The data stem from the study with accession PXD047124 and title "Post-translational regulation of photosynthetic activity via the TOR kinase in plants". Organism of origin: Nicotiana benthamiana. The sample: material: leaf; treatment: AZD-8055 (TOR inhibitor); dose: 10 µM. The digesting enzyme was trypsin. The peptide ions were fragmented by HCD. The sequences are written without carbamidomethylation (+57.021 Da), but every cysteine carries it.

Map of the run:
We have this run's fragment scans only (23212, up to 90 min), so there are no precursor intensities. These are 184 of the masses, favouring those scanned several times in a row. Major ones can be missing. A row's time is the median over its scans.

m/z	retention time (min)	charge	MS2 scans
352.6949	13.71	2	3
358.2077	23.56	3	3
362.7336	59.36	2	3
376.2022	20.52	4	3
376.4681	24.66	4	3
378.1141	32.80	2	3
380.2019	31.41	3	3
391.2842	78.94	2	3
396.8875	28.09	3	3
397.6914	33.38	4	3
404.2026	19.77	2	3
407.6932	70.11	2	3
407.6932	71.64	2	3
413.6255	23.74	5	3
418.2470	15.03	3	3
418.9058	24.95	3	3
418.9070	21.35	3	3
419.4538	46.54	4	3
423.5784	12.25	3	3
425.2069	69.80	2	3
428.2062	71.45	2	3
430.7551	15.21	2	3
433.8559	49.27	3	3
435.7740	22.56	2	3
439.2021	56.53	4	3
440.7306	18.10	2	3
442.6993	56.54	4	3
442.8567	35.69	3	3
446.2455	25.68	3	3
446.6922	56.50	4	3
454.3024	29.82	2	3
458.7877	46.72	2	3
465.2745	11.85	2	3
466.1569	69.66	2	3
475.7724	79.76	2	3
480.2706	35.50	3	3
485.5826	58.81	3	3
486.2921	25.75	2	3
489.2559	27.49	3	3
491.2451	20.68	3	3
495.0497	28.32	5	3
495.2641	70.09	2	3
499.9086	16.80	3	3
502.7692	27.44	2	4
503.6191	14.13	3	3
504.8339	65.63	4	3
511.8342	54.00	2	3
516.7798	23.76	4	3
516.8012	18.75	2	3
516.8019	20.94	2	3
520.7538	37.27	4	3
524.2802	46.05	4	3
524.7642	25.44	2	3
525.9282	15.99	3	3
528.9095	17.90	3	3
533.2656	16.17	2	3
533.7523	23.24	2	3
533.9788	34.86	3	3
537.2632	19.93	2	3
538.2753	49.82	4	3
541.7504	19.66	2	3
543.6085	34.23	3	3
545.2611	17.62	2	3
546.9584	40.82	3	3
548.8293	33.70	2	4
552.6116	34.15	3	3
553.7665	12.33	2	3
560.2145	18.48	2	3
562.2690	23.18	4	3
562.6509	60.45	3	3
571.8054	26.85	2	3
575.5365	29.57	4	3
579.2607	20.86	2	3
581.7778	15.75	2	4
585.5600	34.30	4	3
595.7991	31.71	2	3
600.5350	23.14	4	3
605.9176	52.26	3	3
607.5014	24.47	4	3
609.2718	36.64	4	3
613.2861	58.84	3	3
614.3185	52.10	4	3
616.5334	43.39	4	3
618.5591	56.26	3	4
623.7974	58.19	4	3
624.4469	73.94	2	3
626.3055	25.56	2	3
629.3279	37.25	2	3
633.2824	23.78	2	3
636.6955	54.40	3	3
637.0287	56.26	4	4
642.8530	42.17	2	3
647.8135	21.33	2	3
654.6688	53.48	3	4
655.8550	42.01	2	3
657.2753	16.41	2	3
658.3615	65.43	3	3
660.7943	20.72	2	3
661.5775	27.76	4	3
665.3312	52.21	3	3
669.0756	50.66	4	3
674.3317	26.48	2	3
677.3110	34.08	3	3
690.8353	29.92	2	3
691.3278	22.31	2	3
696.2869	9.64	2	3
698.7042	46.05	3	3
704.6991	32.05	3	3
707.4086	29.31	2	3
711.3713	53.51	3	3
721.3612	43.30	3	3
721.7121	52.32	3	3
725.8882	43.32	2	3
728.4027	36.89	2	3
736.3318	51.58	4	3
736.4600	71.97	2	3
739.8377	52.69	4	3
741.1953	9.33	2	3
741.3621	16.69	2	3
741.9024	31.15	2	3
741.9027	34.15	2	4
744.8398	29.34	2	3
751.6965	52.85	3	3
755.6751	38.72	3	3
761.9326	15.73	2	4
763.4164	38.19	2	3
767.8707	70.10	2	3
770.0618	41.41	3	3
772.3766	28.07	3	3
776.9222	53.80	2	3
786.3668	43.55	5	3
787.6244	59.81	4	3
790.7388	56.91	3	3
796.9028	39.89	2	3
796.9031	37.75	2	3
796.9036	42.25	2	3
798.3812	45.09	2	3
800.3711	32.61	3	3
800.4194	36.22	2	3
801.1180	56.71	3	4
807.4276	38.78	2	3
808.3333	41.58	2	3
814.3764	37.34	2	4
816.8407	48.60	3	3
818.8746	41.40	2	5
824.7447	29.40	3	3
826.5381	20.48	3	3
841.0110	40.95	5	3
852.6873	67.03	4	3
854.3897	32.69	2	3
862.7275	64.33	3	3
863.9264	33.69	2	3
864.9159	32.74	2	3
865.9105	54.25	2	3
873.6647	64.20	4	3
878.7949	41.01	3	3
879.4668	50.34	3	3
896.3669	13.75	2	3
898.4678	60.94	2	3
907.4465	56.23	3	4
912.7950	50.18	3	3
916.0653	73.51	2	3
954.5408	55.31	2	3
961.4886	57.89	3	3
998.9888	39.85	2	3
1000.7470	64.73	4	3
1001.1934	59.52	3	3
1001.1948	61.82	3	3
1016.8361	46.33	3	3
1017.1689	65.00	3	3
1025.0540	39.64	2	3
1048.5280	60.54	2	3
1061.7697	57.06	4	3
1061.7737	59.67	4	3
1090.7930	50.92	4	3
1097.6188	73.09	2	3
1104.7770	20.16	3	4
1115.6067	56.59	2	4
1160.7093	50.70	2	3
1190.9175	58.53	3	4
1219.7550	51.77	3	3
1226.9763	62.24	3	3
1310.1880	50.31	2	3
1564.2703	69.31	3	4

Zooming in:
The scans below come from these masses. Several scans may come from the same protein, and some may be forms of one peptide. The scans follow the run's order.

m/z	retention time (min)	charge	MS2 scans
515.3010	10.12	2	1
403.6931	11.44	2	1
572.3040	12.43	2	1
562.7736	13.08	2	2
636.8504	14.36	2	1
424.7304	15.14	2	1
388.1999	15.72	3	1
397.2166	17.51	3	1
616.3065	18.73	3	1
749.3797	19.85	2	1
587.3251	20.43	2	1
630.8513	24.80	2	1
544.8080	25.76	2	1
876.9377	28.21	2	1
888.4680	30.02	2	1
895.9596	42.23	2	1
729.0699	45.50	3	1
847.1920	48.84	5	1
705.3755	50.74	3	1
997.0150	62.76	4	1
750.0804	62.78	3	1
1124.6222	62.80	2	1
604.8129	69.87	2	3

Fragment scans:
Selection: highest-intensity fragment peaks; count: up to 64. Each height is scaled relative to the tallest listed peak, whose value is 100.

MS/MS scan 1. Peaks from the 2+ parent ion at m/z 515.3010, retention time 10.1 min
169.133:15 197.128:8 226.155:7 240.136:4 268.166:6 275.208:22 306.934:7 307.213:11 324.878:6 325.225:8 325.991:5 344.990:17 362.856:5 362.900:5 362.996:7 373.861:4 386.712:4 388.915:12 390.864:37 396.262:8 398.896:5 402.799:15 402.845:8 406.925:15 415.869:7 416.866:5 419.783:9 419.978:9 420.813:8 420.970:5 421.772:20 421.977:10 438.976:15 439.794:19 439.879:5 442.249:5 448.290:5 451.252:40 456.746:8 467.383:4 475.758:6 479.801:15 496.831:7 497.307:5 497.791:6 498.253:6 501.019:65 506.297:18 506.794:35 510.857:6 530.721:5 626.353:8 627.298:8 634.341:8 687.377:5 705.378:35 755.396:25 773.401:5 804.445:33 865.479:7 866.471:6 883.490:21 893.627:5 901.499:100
Proposed peptide: KPVATEEKK
Estimated confidence: 99%
Peak annotations: 275.21 is y2 +KK | 634.34 is y5 +TEE | 705.38 is y6 +A | 804.45 is y7 +V | 901.50 is y8 +P | 451.25 is y8^2+ | 226.16 is b2 +KP | 325.23 is b3 +V | 396.26 is b4 +A | 497.31 is b5 +T | 626.35 is b6 +E | 755.40 is b7 +E | 883.49 is b8 +K | 442.25 is b8^2+ | 687.38 is y6-18 | 307.21 is b3-18 | 865.48 is b8-18 | 866.47 is b8-17 | 506.30 is precursor-18^2+ | 506.79 is precursor-17^2+ | 169.13 is int. PV-28 | 197.13 is int. PV | 268.17 is int. PVA | 498.25 is int. PVATE | 627.30 is int. PVATEE

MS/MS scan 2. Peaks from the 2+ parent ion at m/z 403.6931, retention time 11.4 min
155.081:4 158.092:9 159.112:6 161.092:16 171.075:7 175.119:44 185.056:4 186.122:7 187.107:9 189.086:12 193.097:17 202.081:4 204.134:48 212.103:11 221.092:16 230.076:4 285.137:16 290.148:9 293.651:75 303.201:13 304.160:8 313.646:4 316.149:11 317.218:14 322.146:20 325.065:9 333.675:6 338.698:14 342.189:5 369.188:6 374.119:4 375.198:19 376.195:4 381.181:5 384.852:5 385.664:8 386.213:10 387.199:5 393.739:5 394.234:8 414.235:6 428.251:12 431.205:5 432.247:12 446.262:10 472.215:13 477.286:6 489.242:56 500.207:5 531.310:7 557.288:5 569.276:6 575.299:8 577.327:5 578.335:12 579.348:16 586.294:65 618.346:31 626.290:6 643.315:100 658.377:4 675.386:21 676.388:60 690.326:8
Proposed peptide: YGPNAER
Estimated confidence: 99%
Peak annotations: 175.12 is y1 +R | 304.16 is y2 +E | 375.20 is y3 +A | 489.24 is y4 +N | 586.29 is y5 +P | 293.65 is y5^2+ | 643.32 is y6 +G | 221.09 is b2 +YG | 158.09 is y1-17 | 472.22 is y4-17 | 285.14 is y5-17^2+ | 626.29 is y6-17 | 313.65 is y6-17^2+ | 193.10 is a2 | 290.15 is a3 | 155.08 is int. GP | 212.10 is int. PN

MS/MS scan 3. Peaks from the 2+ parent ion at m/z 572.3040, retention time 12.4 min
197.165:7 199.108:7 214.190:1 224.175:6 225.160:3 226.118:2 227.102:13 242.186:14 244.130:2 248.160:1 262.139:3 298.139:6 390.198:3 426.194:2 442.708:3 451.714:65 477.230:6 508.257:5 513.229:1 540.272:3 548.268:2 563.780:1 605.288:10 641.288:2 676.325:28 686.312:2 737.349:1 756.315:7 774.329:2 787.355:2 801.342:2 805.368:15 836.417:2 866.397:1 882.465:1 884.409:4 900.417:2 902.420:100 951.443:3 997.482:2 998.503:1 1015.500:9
Proposed peptide: LKPEAGASGADK
Estimated confidence: 75%
Peak annotations: 262.14 is y2 +DK | 390.20 is y4 +GA | 477.23 is y5 +S | 548.27 is y6 +A | 605.29 is y7 +G | 676.33 is y8 +A | 805.37 is y9 +E | 902.42 is y10 +P | 451.71 is y10^2+ | 242.19 is b2 +LK | 882.47 is b10 | 244.13 is y2-18 | 787.36 is y9-18 | 884.41 is y10-18 | 442.71 is y10-18^2+ | 224.18 is b2-18 | 225.16 is b2-17 | 214.19 is a2 | 199.11 is int. PE-28 | 227.10 is int. PE | 298.14 is int. PEA | 513.23 is int. PEAGAS

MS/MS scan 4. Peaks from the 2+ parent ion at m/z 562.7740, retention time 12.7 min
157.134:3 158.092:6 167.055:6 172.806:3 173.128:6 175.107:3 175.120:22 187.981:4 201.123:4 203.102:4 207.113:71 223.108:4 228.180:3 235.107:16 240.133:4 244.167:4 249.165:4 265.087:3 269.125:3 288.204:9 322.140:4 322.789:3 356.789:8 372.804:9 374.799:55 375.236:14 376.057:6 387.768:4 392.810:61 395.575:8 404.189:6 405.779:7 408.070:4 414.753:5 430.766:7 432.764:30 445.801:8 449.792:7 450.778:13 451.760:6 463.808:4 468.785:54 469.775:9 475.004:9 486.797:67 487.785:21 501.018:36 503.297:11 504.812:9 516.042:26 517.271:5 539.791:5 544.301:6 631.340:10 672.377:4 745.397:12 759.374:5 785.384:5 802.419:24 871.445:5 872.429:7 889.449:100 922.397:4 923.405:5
Proposed peptide: AYSGNQQSLR isolated at M+1
Estimated confidence: 90%
Peak annotations: 175.12 is y1 +R | 288.20 is y2 +L | 375.24 is y3 +S | 503.30 is y4 +Q | 745.40 is y6 +NQ | 802.42 is y7 +G | 889.45 is y8 +S | 235.11 is b2 +AY | 322.14 is b3 +S | 158.09 is y1-17 | 785.38 is y7-17 | 871.45 is y8-18 | 872.43 is y8-17 | 207.11 is a2

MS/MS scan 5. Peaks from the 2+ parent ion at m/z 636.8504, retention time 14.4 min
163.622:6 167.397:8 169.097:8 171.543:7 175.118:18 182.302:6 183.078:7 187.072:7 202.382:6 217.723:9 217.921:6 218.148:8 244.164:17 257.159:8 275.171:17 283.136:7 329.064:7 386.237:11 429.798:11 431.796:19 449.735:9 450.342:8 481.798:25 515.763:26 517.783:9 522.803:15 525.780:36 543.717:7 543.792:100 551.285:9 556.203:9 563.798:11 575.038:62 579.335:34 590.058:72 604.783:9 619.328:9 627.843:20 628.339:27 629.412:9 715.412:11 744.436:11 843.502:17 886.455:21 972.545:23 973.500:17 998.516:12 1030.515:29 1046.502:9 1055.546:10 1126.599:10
Proposed peptide: DGKEVDRVVGAK
Estimated confidence: 99%
Peak annotations: 218.15 is y2 +AK | 275.17 is y3 +G | 629.41 is y6 +RVV | 744.44 is y7 +D | 843.50 is y8 +V | 972.55 is y9 +E | 579.34 is y11^2+ +GK | 998.52 is b9 | 1055.55 is b10 +G | 563.80 is b11^2+ +A | 257.16 is y3-18 | 283.14 is b3-18 | 627.84 is precursor-18^2+ | 628.34 is precursor-17^2+

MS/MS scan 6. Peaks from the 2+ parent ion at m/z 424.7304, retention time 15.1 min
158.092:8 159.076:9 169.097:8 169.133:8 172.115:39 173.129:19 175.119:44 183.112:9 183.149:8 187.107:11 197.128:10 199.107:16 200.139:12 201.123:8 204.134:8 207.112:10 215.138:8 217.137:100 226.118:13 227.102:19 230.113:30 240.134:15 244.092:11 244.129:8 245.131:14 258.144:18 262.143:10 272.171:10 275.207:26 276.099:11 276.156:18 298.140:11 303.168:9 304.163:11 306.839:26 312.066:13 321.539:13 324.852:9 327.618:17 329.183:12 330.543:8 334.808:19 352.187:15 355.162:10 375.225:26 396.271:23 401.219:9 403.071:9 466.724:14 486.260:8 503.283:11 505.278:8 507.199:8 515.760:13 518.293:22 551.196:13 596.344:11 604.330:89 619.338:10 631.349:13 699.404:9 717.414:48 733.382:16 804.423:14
Proposed peptide: MLTQVEK
Estimated confidence: 90%
Peak annotations: 276.16 is y2 +EK | 375.23 is y3 +V | 503.28 is y4 +Q | 604.33 is y5 +T | 717.41 is y6 +L | 245.13 is b2 +ML | 258.14 is y2-18 | 486.26 is y4-17 | 699.40 is y6-18 | 217.14 is a2 | 329.18 is int. TQV
Probably co-isolated: LPKEAGASGADKK [z=3] - 275.21 is y2 | 518.29 is y5 | 596.34 is b6 | 733.38 is y8 | 804.42 is y9

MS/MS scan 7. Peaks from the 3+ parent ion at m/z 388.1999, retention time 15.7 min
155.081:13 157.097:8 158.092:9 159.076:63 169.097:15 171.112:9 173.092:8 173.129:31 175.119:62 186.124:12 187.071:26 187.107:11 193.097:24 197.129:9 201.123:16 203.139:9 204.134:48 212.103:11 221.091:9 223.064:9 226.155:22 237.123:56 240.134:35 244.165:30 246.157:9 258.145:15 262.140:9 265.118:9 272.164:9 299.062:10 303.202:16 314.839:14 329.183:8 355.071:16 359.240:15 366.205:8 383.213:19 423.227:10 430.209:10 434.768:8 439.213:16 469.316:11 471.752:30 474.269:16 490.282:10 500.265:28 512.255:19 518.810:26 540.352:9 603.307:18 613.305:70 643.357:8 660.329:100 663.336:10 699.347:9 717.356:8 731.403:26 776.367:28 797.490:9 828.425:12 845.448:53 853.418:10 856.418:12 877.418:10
Compared with scan 2, the neutral mass is about 356.21 Da heavier. Shared peaks include that scan's b2. Shifted by that mass, divided by the ion's charge: that scan's y3 to 731.40 (y6 here), y4 to 845.45 (y7 here), y5^2+ to 471.75 (y8^2+ here).
Proposed peptide: YGPNAERIDK
Estimated confidence: 99%
Peak annotations: 262.14 is y2 +DK | 731.40 is y6 | 366.21 is y6^2+ | 845.45 is y7 +N | 423.23 is y7^2+ | 471.75 is y8^2+ +P | 314.84 is y8^3+ | 500.27 is y9^2+ +G | 221.09 is b2 +YG | 828.43 is y7-17 | 193.10 is a2
Probably co-isolated: DAVTYTEHAR [z=3] - 175.12 is y1 | 187.07 is b2 | 246.16 is y2 | 383.21 is y3 | 512.26 is y4 | 613.31 is y5 | 776.37 is y6 | 877.42 is y7

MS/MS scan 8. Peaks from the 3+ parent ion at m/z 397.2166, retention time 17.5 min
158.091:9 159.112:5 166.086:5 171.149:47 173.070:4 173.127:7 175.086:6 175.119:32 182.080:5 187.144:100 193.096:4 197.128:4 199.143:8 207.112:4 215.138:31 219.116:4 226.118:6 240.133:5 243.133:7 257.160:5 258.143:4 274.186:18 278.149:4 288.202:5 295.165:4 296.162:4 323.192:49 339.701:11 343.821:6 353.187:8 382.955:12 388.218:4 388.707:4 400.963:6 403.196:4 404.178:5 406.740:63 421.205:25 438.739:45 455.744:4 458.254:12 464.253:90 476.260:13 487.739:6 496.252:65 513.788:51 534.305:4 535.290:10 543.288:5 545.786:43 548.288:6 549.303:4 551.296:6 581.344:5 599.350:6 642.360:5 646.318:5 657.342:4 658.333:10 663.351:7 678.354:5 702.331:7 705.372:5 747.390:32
Proposed peptide: VVDGREIM[Oxidation]VR
Estimated confidence: 99%
Peak annotations: 175.12 is y1 +R | 274.19 is y2 +V | 534.31 is y4 +IM[Oxidation] | 663.35 is y5 +E | 438.74 is y7^2+ +GR | 496.25 is y8^2+ +D | 545.79 is y9^2+ +V | 199.14 is b2 +VV | 158.09 is y1-17 | 257.16 is y2-17 | 599.35 is y5-64 | 646.32 is y5-17 | 406.74 is y7-64^2+ | 464.25 is y8-64^2+ | 487.74 is y8-17^2+ | 513.79 is y9-64^2+ | 296.16 is b3-18 | 171.15 is a2

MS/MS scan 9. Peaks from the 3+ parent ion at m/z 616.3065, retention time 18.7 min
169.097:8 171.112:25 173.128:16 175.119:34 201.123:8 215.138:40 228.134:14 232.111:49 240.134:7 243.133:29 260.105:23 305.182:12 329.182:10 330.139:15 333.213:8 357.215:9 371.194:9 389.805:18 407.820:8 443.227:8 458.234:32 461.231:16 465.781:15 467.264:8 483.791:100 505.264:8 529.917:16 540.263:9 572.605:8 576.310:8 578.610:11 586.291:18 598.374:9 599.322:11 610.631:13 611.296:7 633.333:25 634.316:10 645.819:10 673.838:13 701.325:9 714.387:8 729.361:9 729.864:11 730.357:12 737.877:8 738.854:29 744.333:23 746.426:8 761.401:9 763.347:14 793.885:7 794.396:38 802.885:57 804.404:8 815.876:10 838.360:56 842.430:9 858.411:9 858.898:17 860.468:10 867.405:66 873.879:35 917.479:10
Proposed peptide: IEQWNREKEEAESAK
Estimated confidence: 90%
Peak annotations: 305.18 is y3 +SAK | 505.26 is y5 +AE | 634.32 is y6 +E | 763.35 is y7 +E | 645.82 is y11^2+ | 738.85 is y12^2+ +W | 802.89 is y13^2+ +Q | 867.41 is y14^2+ +E | 578.61 is y14^3+ | 243.13 is b2 +IE | 371.19 is b3 +Q | 201.12 is y2-17 | 729.86 is y12-18^2+ | 730.36 is y12-17^2+ | 793.89 is y13-18^2+ | 858.41 is y14-18^2+ | 858.90 is y14-17^2+ | 215.14 is a2 | 610.63 is precursor-17^3+

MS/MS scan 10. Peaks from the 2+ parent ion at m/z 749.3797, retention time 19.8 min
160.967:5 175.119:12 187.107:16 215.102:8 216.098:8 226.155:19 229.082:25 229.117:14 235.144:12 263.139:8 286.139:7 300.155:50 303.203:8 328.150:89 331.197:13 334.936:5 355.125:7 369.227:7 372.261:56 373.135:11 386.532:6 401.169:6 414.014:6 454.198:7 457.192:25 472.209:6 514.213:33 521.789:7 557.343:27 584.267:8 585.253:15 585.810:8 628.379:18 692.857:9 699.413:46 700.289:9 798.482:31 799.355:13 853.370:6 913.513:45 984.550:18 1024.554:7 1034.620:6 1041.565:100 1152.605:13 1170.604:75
Proposed peptide: [Acetyl]-ADVEGADVAAGQPKK
Estimated confidence: 99%
Peak annotations: 372.26 is y3 +PKK | 557.34 is y5 +GQ | 628.38 is y6 +A | 699.41 is y7 +A | 798.48 is y8 +V | 913.51 is y9 +D | 984.55 is y10 +A | 1041.57 is y11 +G | 1170.60 is y12 +E | 585.81 is y12^2+ | 692.86 is y14^2+ +DV | 229.08 is b2 +[Acetyl]-AD | 328.15 is b3 +V | 457.19 is b4 +E | 514.21 is b5 +G | 585.25 is b6 +A | 700.29 is b7 +D | 799.36 is b8 +V | 1024.55 is y11-17 | 1152.61 is y12-18 | 300.16 is a3 | 187.11 is int. DV-28 | 215.10 is int. DV | 226.16 is int. PK | 229.12 is int. VE | 286.14 is int. VEG | 373.14 is int. EGAD | 401.17 is int. DVEG

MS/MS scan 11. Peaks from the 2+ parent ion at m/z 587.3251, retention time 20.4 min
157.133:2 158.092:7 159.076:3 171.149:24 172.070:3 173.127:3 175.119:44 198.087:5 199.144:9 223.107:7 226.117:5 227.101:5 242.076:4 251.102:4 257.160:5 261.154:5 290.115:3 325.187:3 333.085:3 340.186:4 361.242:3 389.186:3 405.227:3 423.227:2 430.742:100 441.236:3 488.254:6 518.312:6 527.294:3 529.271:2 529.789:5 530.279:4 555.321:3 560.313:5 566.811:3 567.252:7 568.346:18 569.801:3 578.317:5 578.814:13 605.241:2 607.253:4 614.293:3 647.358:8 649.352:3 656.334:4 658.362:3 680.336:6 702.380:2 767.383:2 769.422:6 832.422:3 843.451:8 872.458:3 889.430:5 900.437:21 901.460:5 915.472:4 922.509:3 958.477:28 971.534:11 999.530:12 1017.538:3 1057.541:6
Against scan 8, the neutral mass is about 15.99 Da lighter. Recurring here: scan 8's b2 and y1. Shifted by that mass, divided by the ion's charge: that scan's y4 to 518.31, y5 to 647.36, y7^2+ to 430.74, y8^2+ to 488.25.
Proposed peptide: VVDGREIMVR
Estimated confidence: 99%
Peak annotations: 175.12 is y1 +R | 405.23 is y3 +MV | 518.31 is y4 +I | 647.36 is y5 +E | 430.74 is y7^2+ +GR | 488.25 is y8^2+ +D | 199.14 is b2 +VV | 527.29 is b5 +DGR | 656.33 is b6 +E | 769.42 is b7 +I | 999.53 is b9 +MV | 158.09 is y1-17 | 257.16 is y2-17 | 843.45 is y7-17 | 958.48 is y8-17 | 1057.54 is y9-17 | 171.15 is a2 | 971.53 is a9 | 578.32 is precursor-18^2+ | 578.81 is precursor-17^2+ | 530.28 is int. REIM

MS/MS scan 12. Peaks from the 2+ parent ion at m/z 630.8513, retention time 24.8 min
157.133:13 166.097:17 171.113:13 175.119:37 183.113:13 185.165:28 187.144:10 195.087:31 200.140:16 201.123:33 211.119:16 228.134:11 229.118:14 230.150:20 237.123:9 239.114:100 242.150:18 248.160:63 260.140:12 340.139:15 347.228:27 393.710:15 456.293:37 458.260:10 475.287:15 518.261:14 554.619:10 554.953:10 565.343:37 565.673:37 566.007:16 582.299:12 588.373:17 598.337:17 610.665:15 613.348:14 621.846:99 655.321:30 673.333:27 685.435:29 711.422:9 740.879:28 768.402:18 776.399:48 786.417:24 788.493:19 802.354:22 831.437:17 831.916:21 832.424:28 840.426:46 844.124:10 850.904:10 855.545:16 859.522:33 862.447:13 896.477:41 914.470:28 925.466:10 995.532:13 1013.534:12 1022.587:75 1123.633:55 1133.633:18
Proposed peptide: HTYASILQVTK
Estimated confidence: 99%
Peak annotations: 248.16 is y2 +TK | 347.23 is y3 +V | 475.29 is y4 +Q | 588.37 is y5 +L | 788.49 is y7 +SI | 859.52 is y8 +A | 1022.59 is y9 +Y | 1123.63 is y10 +T | 239.11 is b2 +HT | 673.33 is b6 | 786.42 is b7 +L | 393.71 is b7^2+ | 914.47 is b8 +Q | 1013.53 is b9 +V | 230.15 is y2-18 | 458.26 is y4-17 | 655.32 is b6-18 | 768.40 is b7-18 | 995.53 is b9-18 | 211.12 is a2 | 621.85 is precursor-18^2+ | 183.11 is int. SI-18 | 200.14 is int. QV-28 | 201.12 is int. SI | 228.13 is int. QV | 242.15 is int. LQ

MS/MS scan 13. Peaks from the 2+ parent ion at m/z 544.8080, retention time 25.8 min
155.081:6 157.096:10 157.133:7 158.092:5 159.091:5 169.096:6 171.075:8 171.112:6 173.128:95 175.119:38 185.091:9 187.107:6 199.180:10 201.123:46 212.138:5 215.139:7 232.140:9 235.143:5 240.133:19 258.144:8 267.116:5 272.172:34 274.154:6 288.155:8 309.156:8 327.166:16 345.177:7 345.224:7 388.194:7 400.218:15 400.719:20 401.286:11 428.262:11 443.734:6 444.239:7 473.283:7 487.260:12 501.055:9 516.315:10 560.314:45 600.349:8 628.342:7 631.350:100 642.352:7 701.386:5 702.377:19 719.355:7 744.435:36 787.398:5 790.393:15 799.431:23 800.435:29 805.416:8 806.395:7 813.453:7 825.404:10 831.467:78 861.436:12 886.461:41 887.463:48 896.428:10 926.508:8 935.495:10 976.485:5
Proposed peptide: GSISLASQLGR
Estimated confidence: 99%
Peak annotations: 175.12 is y1 +R | 232.14 is y2 +G | 345.22 is y3 +L | 473.28 is y4 +Q | 560.31 is y5 +S | 631.35 is y6 +A | 744.44 is y7 +L | 831.47 is y8 +S | 258.14 is b3 +GSI | 345.18 is b4 +S | 158.09 is y1-17 | 813.45 is y8-18 | 240.13 is b3-18 | 327.17 is b4-18 | 288.16 is int. SIS | 400.22 is int. LASQ

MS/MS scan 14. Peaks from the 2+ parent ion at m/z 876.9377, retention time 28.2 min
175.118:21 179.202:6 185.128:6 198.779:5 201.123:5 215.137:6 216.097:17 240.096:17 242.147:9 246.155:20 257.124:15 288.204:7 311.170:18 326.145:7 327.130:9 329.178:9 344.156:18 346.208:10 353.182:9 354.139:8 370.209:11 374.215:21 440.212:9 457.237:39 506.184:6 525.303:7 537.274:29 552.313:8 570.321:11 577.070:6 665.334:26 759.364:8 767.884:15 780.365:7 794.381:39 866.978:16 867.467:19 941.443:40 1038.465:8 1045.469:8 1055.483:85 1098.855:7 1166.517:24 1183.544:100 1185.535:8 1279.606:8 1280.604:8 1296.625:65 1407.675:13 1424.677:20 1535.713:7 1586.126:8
Proposed peptide: ISQQLQNFEQYQAR
Estimated confidence: 99%
Peak annotations: 175.12 is y1 +R | 246.16 is y2 +A | 374.22 is y3 +Q | 537.27 is y4 +Y | 665.33 is y5 +Q | 794.38 is y6 +E | 941.44 is y7 +F | 1055.48 is y8 +N | 1183.54 is y9 +Q | 1296.63 is y10 +L | 1424.68 is y11 +Q | 201.12 is b2 +IS | 329.18 is b3 +Q | 457.24 is b4 +Q | 570.32 is b5 +L | 1038.47 is y8-17 | 1166.52 is y9-17 | 1279.61 is y10-17 | 1535.71 is y12-17 | 311.17 is b3-18 | 440.21 is b4-17 | 552.31 is b5-18 | 216.10 is int. SQ | 242.15 is int. QL | 257.12 is int. QQ | 326.15 is int. SQQ-18 | 344.16 is int. SQQ | 370.21 is int. QQL | 1280.60 is y10-17 M+1

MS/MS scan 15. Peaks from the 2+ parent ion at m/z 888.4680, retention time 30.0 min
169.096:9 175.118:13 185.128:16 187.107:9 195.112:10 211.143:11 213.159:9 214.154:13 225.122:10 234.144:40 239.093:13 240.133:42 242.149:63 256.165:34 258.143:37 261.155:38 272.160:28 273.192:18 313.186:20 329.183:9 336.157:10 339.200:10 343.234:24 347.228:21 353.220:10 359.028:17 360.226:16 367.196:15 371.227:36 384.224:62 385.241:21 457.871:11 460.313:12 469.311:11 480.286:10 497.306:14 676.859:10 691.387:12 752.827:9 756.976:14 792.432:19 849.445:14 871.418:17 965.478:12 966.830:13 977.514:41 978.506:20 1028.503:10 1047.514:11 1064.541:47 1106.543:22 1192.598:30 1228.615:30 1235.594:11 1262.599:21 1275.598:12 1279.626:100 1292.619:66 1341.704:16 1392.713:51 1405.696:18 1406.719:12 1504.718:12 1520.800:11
Proposed peptide: VSALLGEEQTQM[Oxidation]LVNK
Estimated confidence: 99%
Peak annotations: 261.16 is y2 +NK | 360.23 is y3 +V | 849.45 is y7 | 977.51 is y8 +Q | 1106.54 is y9 +E | 1235.59 is y10 +E | 1292.62 is y11 +G | 1405.70 is y12 +L | 187.11 is b2 +VS | 258.14 is b3 +A | 371.23 is b4 +L | 1228.62 is y11-64 | 1275.60 is y11-17 | 1341.70 is y12-64 | 169.10 is b2-18 | 240.13 is b3-18 | 353.22 is b4-18 | 343.23 is a4 | 272.16 is int. SAL | 385.24 is int. SALL

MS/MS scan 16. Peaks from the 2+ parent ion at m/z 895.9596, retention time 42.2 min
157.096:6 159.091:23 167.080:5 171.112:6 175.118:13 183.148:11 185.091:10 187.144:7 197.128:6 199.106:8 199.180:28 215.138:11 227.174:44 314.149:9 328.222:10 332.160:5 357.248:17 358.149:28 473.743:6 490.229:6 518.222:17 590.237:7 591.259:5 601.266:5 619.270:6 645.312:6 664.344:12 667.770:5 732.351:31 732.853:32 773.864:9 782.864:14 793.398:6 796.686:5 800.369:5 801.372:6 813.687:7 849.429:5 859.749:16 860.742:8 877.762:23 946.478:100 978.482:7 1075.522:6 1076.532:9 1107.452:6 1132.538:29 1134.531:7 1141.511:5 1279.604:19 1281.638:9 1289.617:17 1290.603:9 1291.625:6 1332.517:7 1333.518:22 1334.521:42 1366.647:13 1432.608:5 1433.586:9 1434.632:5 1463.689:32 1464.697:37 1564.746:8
Proposed peptide: ILTPSFGEPGQCFPLK
Estimated confidence: 99%
Peak annotations: 357.25 is y3 +PLK | 664.34 is y5 +CF | 849.43 is y7 +GQ | 946.48 is y8 +P | 473.74 is y8^2+ | 1075.52 is y9 +E | 1132.54 is y10 +G | 1279.60 is y11 +F | 1366.65 is y12 +S | 1463.69 is y13 +P | 732.35 is y13^2+ | 1564.75 is y14 +T | 782.86 is y14^2+ | 227.17 is b2 +IL | 328.22 is b3 +T | 773.86 is y14-18^2+ | 199.18 is a2 | 157.10 is int. PS-28 | 167.08 is int. PS-18 | 171.11 is int. TP-28 | 185.09 is int. PS | 187.14 is int. LT-28 | 197.13 is int. LT-18 | 199.11 is int. TP | 215.14 is int. LT | 314.15 is int. PSF-18 | 332.16 is int. PSF | 518.22 is int. PSFGE | 590.24 is int. PGQCF | 732.85 is y13^2+ M+1 | 1464.70 is y13 M+1

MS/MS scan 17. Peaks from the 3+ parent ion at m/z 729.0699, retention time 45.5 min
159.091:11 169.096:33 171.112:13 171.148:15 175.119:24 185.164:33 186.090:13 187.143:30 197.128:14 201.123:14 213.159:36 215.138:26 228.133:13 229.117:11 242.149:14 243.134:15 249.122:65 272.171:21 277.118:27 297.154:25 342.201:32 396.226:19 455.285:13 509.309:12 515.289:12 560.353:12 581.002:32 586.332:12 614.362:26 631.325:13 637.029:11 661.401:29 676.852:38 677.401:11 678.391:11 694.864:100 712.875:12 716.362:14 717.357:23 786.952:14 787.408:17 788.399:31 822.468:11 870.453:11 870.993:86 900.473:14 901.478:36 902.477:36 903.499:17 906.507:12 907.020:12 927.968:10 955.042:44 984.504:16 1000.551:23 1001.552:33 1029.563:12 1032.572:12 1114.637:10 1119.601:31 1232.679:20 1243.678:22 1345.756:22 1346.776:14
Proposed peptide: FEPAPAQVLLSEEITGSLRK
Estimated confidence: 99%
Peak annotations: 560.35 is y5 | 661.40 is y6 +T | 1032.57 is y9 +EEI | 1119.60 is y10 +S | 1232.68 is y11 +L | 1345.76 is y12 +L | 786.95 is y14^2+ +QV | 822.47 is y15^2+ +A | 870.99 is y16^2+ +P | 906.51 is y17^2+ +A | 955.04 is y18^2+ +P | 637.03 is y18^3+ | 277.12 is b2 +FE | 272.17 is y5-17^2+ | 249.12 is a2 | 297.15 is int. PAQ | 396.23 is int. PAQV | 509.31 is int. PAQVL

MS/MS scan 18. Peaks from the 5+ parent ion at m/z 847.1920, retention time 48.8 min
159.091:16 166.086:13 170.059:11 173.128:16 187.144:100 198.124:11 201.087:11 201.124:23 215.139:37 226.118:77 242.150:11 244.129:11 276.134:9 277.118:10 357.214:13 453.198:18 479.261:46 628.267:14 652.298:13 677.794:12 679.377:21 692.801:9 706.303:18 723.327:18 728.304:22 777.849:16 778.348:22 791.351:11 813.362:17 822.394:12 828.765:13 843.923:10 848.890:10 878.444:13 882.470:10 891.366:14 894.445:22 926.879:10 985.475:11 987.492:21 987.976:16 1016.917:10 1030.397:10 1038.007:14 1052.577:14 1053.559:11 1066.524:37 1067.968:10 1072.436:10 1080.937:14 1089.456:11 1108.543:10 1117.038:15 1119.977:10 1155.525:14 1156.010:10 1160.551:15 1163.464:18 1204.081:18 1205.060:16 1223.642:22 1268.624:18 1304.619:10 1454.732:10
Proposed peptide: unidentified

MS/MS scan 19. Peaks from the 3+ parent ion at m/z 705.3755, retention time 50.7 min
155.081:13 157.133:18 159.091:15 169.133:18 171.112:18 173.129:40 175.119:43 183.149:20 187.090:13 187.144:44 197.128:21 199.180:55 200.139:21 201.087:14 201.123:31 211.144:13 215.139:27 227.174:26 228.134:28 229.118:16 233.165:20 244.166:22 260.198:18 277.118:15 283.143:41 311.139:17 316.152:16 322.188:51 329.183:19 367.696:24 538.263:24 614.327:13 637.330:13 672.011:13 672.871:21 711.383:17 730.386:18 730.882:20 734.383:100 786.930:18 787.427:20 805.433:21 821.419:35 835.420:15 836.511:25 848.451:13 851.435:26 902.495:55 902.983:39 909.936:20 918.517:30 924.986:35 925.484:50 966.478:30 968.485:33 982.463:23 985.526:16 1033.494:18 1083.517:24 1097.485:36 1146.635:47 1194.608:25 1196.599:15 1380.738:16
Proposed peptide: no peptide assigned

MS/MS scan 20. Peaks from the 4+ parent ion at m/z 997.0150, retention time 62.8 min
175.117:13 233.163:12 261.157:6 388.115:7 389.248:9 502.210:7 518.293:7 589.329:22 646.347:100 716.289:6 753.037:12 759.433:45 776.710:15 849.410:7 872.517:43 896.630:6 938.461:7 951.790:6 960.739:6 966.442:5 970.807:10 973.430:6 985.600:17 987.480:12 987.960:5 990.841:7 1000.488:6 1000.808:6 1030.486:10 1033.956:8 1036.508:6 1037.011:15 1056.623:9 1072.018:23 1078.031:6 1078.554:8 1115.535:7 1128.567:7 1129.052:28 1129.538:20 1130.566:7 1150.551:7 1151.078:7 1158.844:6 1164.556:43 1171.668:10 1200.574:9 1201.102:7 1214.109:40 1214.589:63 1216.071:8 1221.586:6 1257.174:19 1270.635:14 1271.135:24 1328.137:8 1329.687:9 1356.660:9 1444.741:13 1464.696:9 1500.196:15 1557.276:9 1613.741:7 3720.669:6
Proposed peptide: VVDSMTDNLRPTRAEATDVANAVLDGTDAILLGAETLR isolated at M+1
Estimated confidence: 90%
Peak annotations: 175.12 is y1 +R | 389.25 is y3 +TL | 518.29 is y4 +E | 589.33 is y5 +A | 646.35 is y6 +G | 759.43 is y7 +L | 872.52 is y8 +L | 985.60 is y9 +I | 1056.62 is y10 +A | 1171.67 is y11 +D | 1444.74 is y14 +DGT | 1036.51 is b19^2+ | 1072.02 is b20^2+ +A | 1129.05 is b21^2+ +N | 753.04 is b21^3+ | 1164.56 is b22^2+ +A | 776.71 is b22^3+ | 1214.11 is b23^2+ +V | 1270.64 is b24^2+ +L | 1328.14 is b25^2+ +D | 1356.66 is b26^2+ +G | 938.46 is b27^3+ +T | 1464.70 is b28^2+ +D | 1500.20 is b29^2+ +A | 1000.49 is b29^3+ | 1037.01 is b19^2+ M+1 | 1271.14 is b24^2+ M+1

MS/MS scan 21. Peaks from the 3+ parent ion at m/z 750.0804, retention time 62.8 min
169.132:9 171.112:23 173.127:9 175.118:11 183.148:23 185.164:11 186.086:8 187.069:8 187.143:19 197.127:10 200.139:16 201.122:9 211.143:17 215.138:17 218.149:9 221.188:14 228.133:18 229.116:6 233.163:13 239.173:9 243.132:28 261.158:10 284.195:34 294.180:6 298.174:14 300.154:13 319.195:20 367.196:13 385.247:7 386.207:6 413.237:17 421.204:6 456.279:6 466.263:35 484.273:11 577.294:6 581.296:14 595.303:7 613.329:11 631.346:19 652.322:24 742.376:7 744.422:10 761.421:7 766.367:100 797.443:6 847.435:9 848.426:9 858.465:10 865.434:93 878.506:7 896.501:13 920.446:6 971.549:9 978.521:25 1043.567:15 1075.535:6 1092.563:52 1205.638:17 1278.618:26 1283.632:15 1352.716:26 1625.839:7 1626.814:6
Proposed peptide: GLIEPISSVFINLVNADFTAK
Estimated confidence: 99%
Peak annotations: 218.15 is y2 +AK | 319.20 is y3 +T | 466.26 is y4 +F | 581.30 is y5 +D | 652.32 is y6 +A | 766.37 is y7 +N | 865.43 is y8 +V | 978.52 is y9 +L | 1092.56 is y10 +N | 1205.64 is y11 +I | 1352.72 is y12 +F | 1625.84 is y15 +SSV | 171.11 is b2 +GL | 284.20 is b3 +I | 413.24 is b4 +E | 797.44 is b8 | 896.50 is b9 +V | 1043.57 is b10 +F | 200.14 is y2-18 | 201.12 is y2-17 | 847.44 is y8-18 | 1075.54 is y10-17 | 183.15 is int. PI-28 | 186.09 is int. NA | 187.07 is int. AD | 211.14 is int. PI | 215.14 is int. IE-28 | 228.13 is int. IN | 233.16 is int. FI-28 | 243.13 is int. IE | 261.16 is int. FI | 298.17 is int. PIS | 421.20 is int. SSVF | 484.27 is int. PISSV

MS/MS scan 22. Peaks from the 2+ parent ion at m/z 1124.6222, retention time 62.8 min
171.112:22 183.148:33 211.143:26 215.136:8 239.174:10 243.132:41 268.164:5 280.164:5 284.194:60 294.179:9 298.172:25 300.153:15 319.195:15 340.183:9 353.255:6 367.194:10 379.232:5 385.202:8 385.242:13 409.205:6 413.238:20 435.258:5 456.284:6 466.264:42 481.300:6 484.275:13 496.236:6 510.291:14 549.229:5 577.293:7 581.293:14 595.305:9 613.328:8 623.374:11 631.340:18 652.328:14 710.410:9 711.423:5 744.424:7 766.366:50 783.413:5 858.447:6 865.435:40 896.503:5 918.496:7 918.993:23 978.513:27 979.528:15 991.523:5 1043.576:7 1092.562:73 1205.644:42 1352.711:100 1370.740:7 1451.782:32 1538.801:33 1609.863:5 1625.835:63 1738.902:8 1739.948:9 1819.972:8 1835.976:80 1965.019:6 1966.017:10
The same neutral mass as scan 21, at another charge and at about the same time. Shared peaks include scan 21's y6, y7, y8, y9, y10, y11, y12 and y15.
Proposed peptide: GLIEPISSVFINLVNADFTAK
Estimated confidence: 90%
Peak annotations: 319.20 is y3 +TAK | 466.26 is y4 +F | 581.29 is y5 +D | 652.33 is y6 +A | 766.37 is y7 +N | 865.44 is y8 +V | 978.51 is y9 +L | 1092.56 is y10 +N | 1205.64 is y11 +I | 1352.71 is y12 +F | 1451.78 is y13 +V | 1538.80 is y14 +S | 1625.84 is y15 +S | 1835.98 is y17 +PI | 918.50 is y17^2+ | 1965.02 is y18 +E | 171.11 is b2 +GL | 284.19 is b3 +I | 413.24 is b4 +E | 510.29 is b5 +P | 623.37 is b6 +I | 710.41 is b7 +S | 896.50 is b9 +SV | 1043.58 is b10 +F | 385.24 is a4 | 183.15 is int. PI-28 | 211.14 is int. PI | 215.14 is int. IE-28 | 243.13 is int. IE | 280.16 is int. PIS-18 | 298.17 is int. PIS | 340.18 is int. IEP | 484.28 is int. PISSV | 631.34 is int. PISSVF | 1966.02 is y18 M+1

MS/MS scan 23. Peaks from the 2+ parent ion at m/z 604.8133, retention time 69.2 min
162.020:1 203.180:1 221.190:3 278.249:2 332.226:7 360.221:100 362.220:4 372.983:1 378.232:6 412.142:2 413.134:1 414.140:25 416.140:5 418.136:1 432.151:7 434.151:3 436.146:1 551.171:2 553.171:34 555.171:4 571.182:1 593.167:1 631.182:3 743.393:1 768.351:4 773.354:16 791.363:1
Proposed peptide: unknown

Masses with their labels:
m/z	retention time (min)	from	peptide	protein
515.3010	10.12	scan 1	KPVATEEKK	Histone H2B (A0A1U7Y9V8)
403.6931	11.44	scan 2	YGPNAER	Serine/arginine-rich splicing factor SC35-like (A0A1U7VHT6)
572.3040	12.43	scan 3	LKPEAGASGADK (uncertain)	-
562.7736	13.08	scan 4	AYSGNQQSLR isolated at M+1	G3BP-like protein isoform X1 (A0A1U7VNF7)
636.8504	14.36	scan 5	DGKEVDRVVGAK	TRXh
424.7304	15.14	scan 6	MLTQVEK	Ribosome biogenesis protein NOP53 (A0A1U7YYY5)
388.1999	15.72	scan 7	YGPNAERIDK	Serine/arginine-rich splicing factor SC35-like (A0A1U7VHT6)
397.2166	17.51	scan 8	VVDGREIM[Oxidation]VR	Serine/arginine-rich splicing factor SC35-like (A0A1U7VHT6)
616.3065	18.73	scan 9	IEQWNREKEEAESAK	Splicing factor U2af small subunit B-like (A0A1U7VEM4)
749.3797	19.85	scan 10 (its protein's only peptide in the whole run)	[Acetyl]-ADVEGADVAAGQPKK	40S ribosomal protein S15-like (A0A1U7X1Z5) (rests on one peptide)
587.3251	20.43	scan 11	VVDGREIMVR	Serine/arginine-rich splicing factor SC35-like (A0A1U7VHT6)
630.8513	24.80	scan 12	HTYASILQVTK	G3BP-like protein isoform X1 (A0A1U7VNF7)
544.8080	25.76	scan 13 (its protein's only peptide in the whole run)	GSISLASQLGR	Aspartic proteinase nepenthesin-1 (A0A1U7VXI2) (rests on one peptide)
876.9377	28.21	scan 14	ISQQLQNFEQYQAR	GDSL esterase/lipase LTL1-like (A0A1U7YIM1)
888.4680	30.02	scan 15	VSALLGEEQTQM[Oxidation]LVNK	GDSL esterase/lipase LTL1-like (A0A1U7YIM1)
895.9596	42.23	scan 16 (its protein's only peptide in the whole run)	ILTPSFGEPGQCFPLK	SUN domain-containing protein 3-like (A0A1U7YF70) (rests on one peptide)
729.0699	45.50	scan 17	FEPAPAQVLLSEEITGSLRK	Ribosome biogenesis protein NOP53 (A0A1U7YYY5)
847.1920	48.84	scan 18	not assigned	-
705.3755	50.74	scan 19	not assigned	-
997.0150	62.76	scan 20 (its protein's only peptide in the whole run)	VVDSMTDNLRPTRAEATDVANAVLDGTDAILLGAETLR isolated at M+1	Pyruvate kinase (A0A1U7VR12) (rests on one peptide)
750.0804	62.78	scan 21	GLIEPISSVFINLVNADFTAK	D-3-phosphoglycerate dehydrogenase (A0A1U7UZI5)
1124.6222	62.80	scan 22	GLIEPISSVFINLVNADFTAK	D-3-phosphoglycerate dehydrogenase (A0A1U7UZI5)
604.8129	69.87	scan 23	not assigned	-

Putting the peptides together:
- Scans 2, 7, 8 and 11: 3 peptides of Serine/arginine-rich splicing factor SC35-like (LOC104213588, A0A1U7VHT6, Nicotiana sylvestris). These scans cover residues 81-90 and 94-103 of its 254 residues.
- Scans 4 and 12: 2 peptides of G3BP-like protein isoform X1 (LOC104218995, A0A1U7VNF7, Nicotiana sylvestris). These scans cover residues 244-254 and 454-463 of its 470 residues.
- Scans 6 and 17: 2 peptides of Ribosome biogenesis protein NOP53 (LOC104249249, A0A1U7YYY5, Nicotiana sylvestris). These scans cover residues 234-240 and 310-329 of its 359 residues.
- Scans 14 and 15: 2 peptides of GDSL esterase/lipase LTL1-like (LOC104247458, A0A1U7YIM1, Nicotiana sylvestris). These scans cover residues 126-155 of its 361 residues.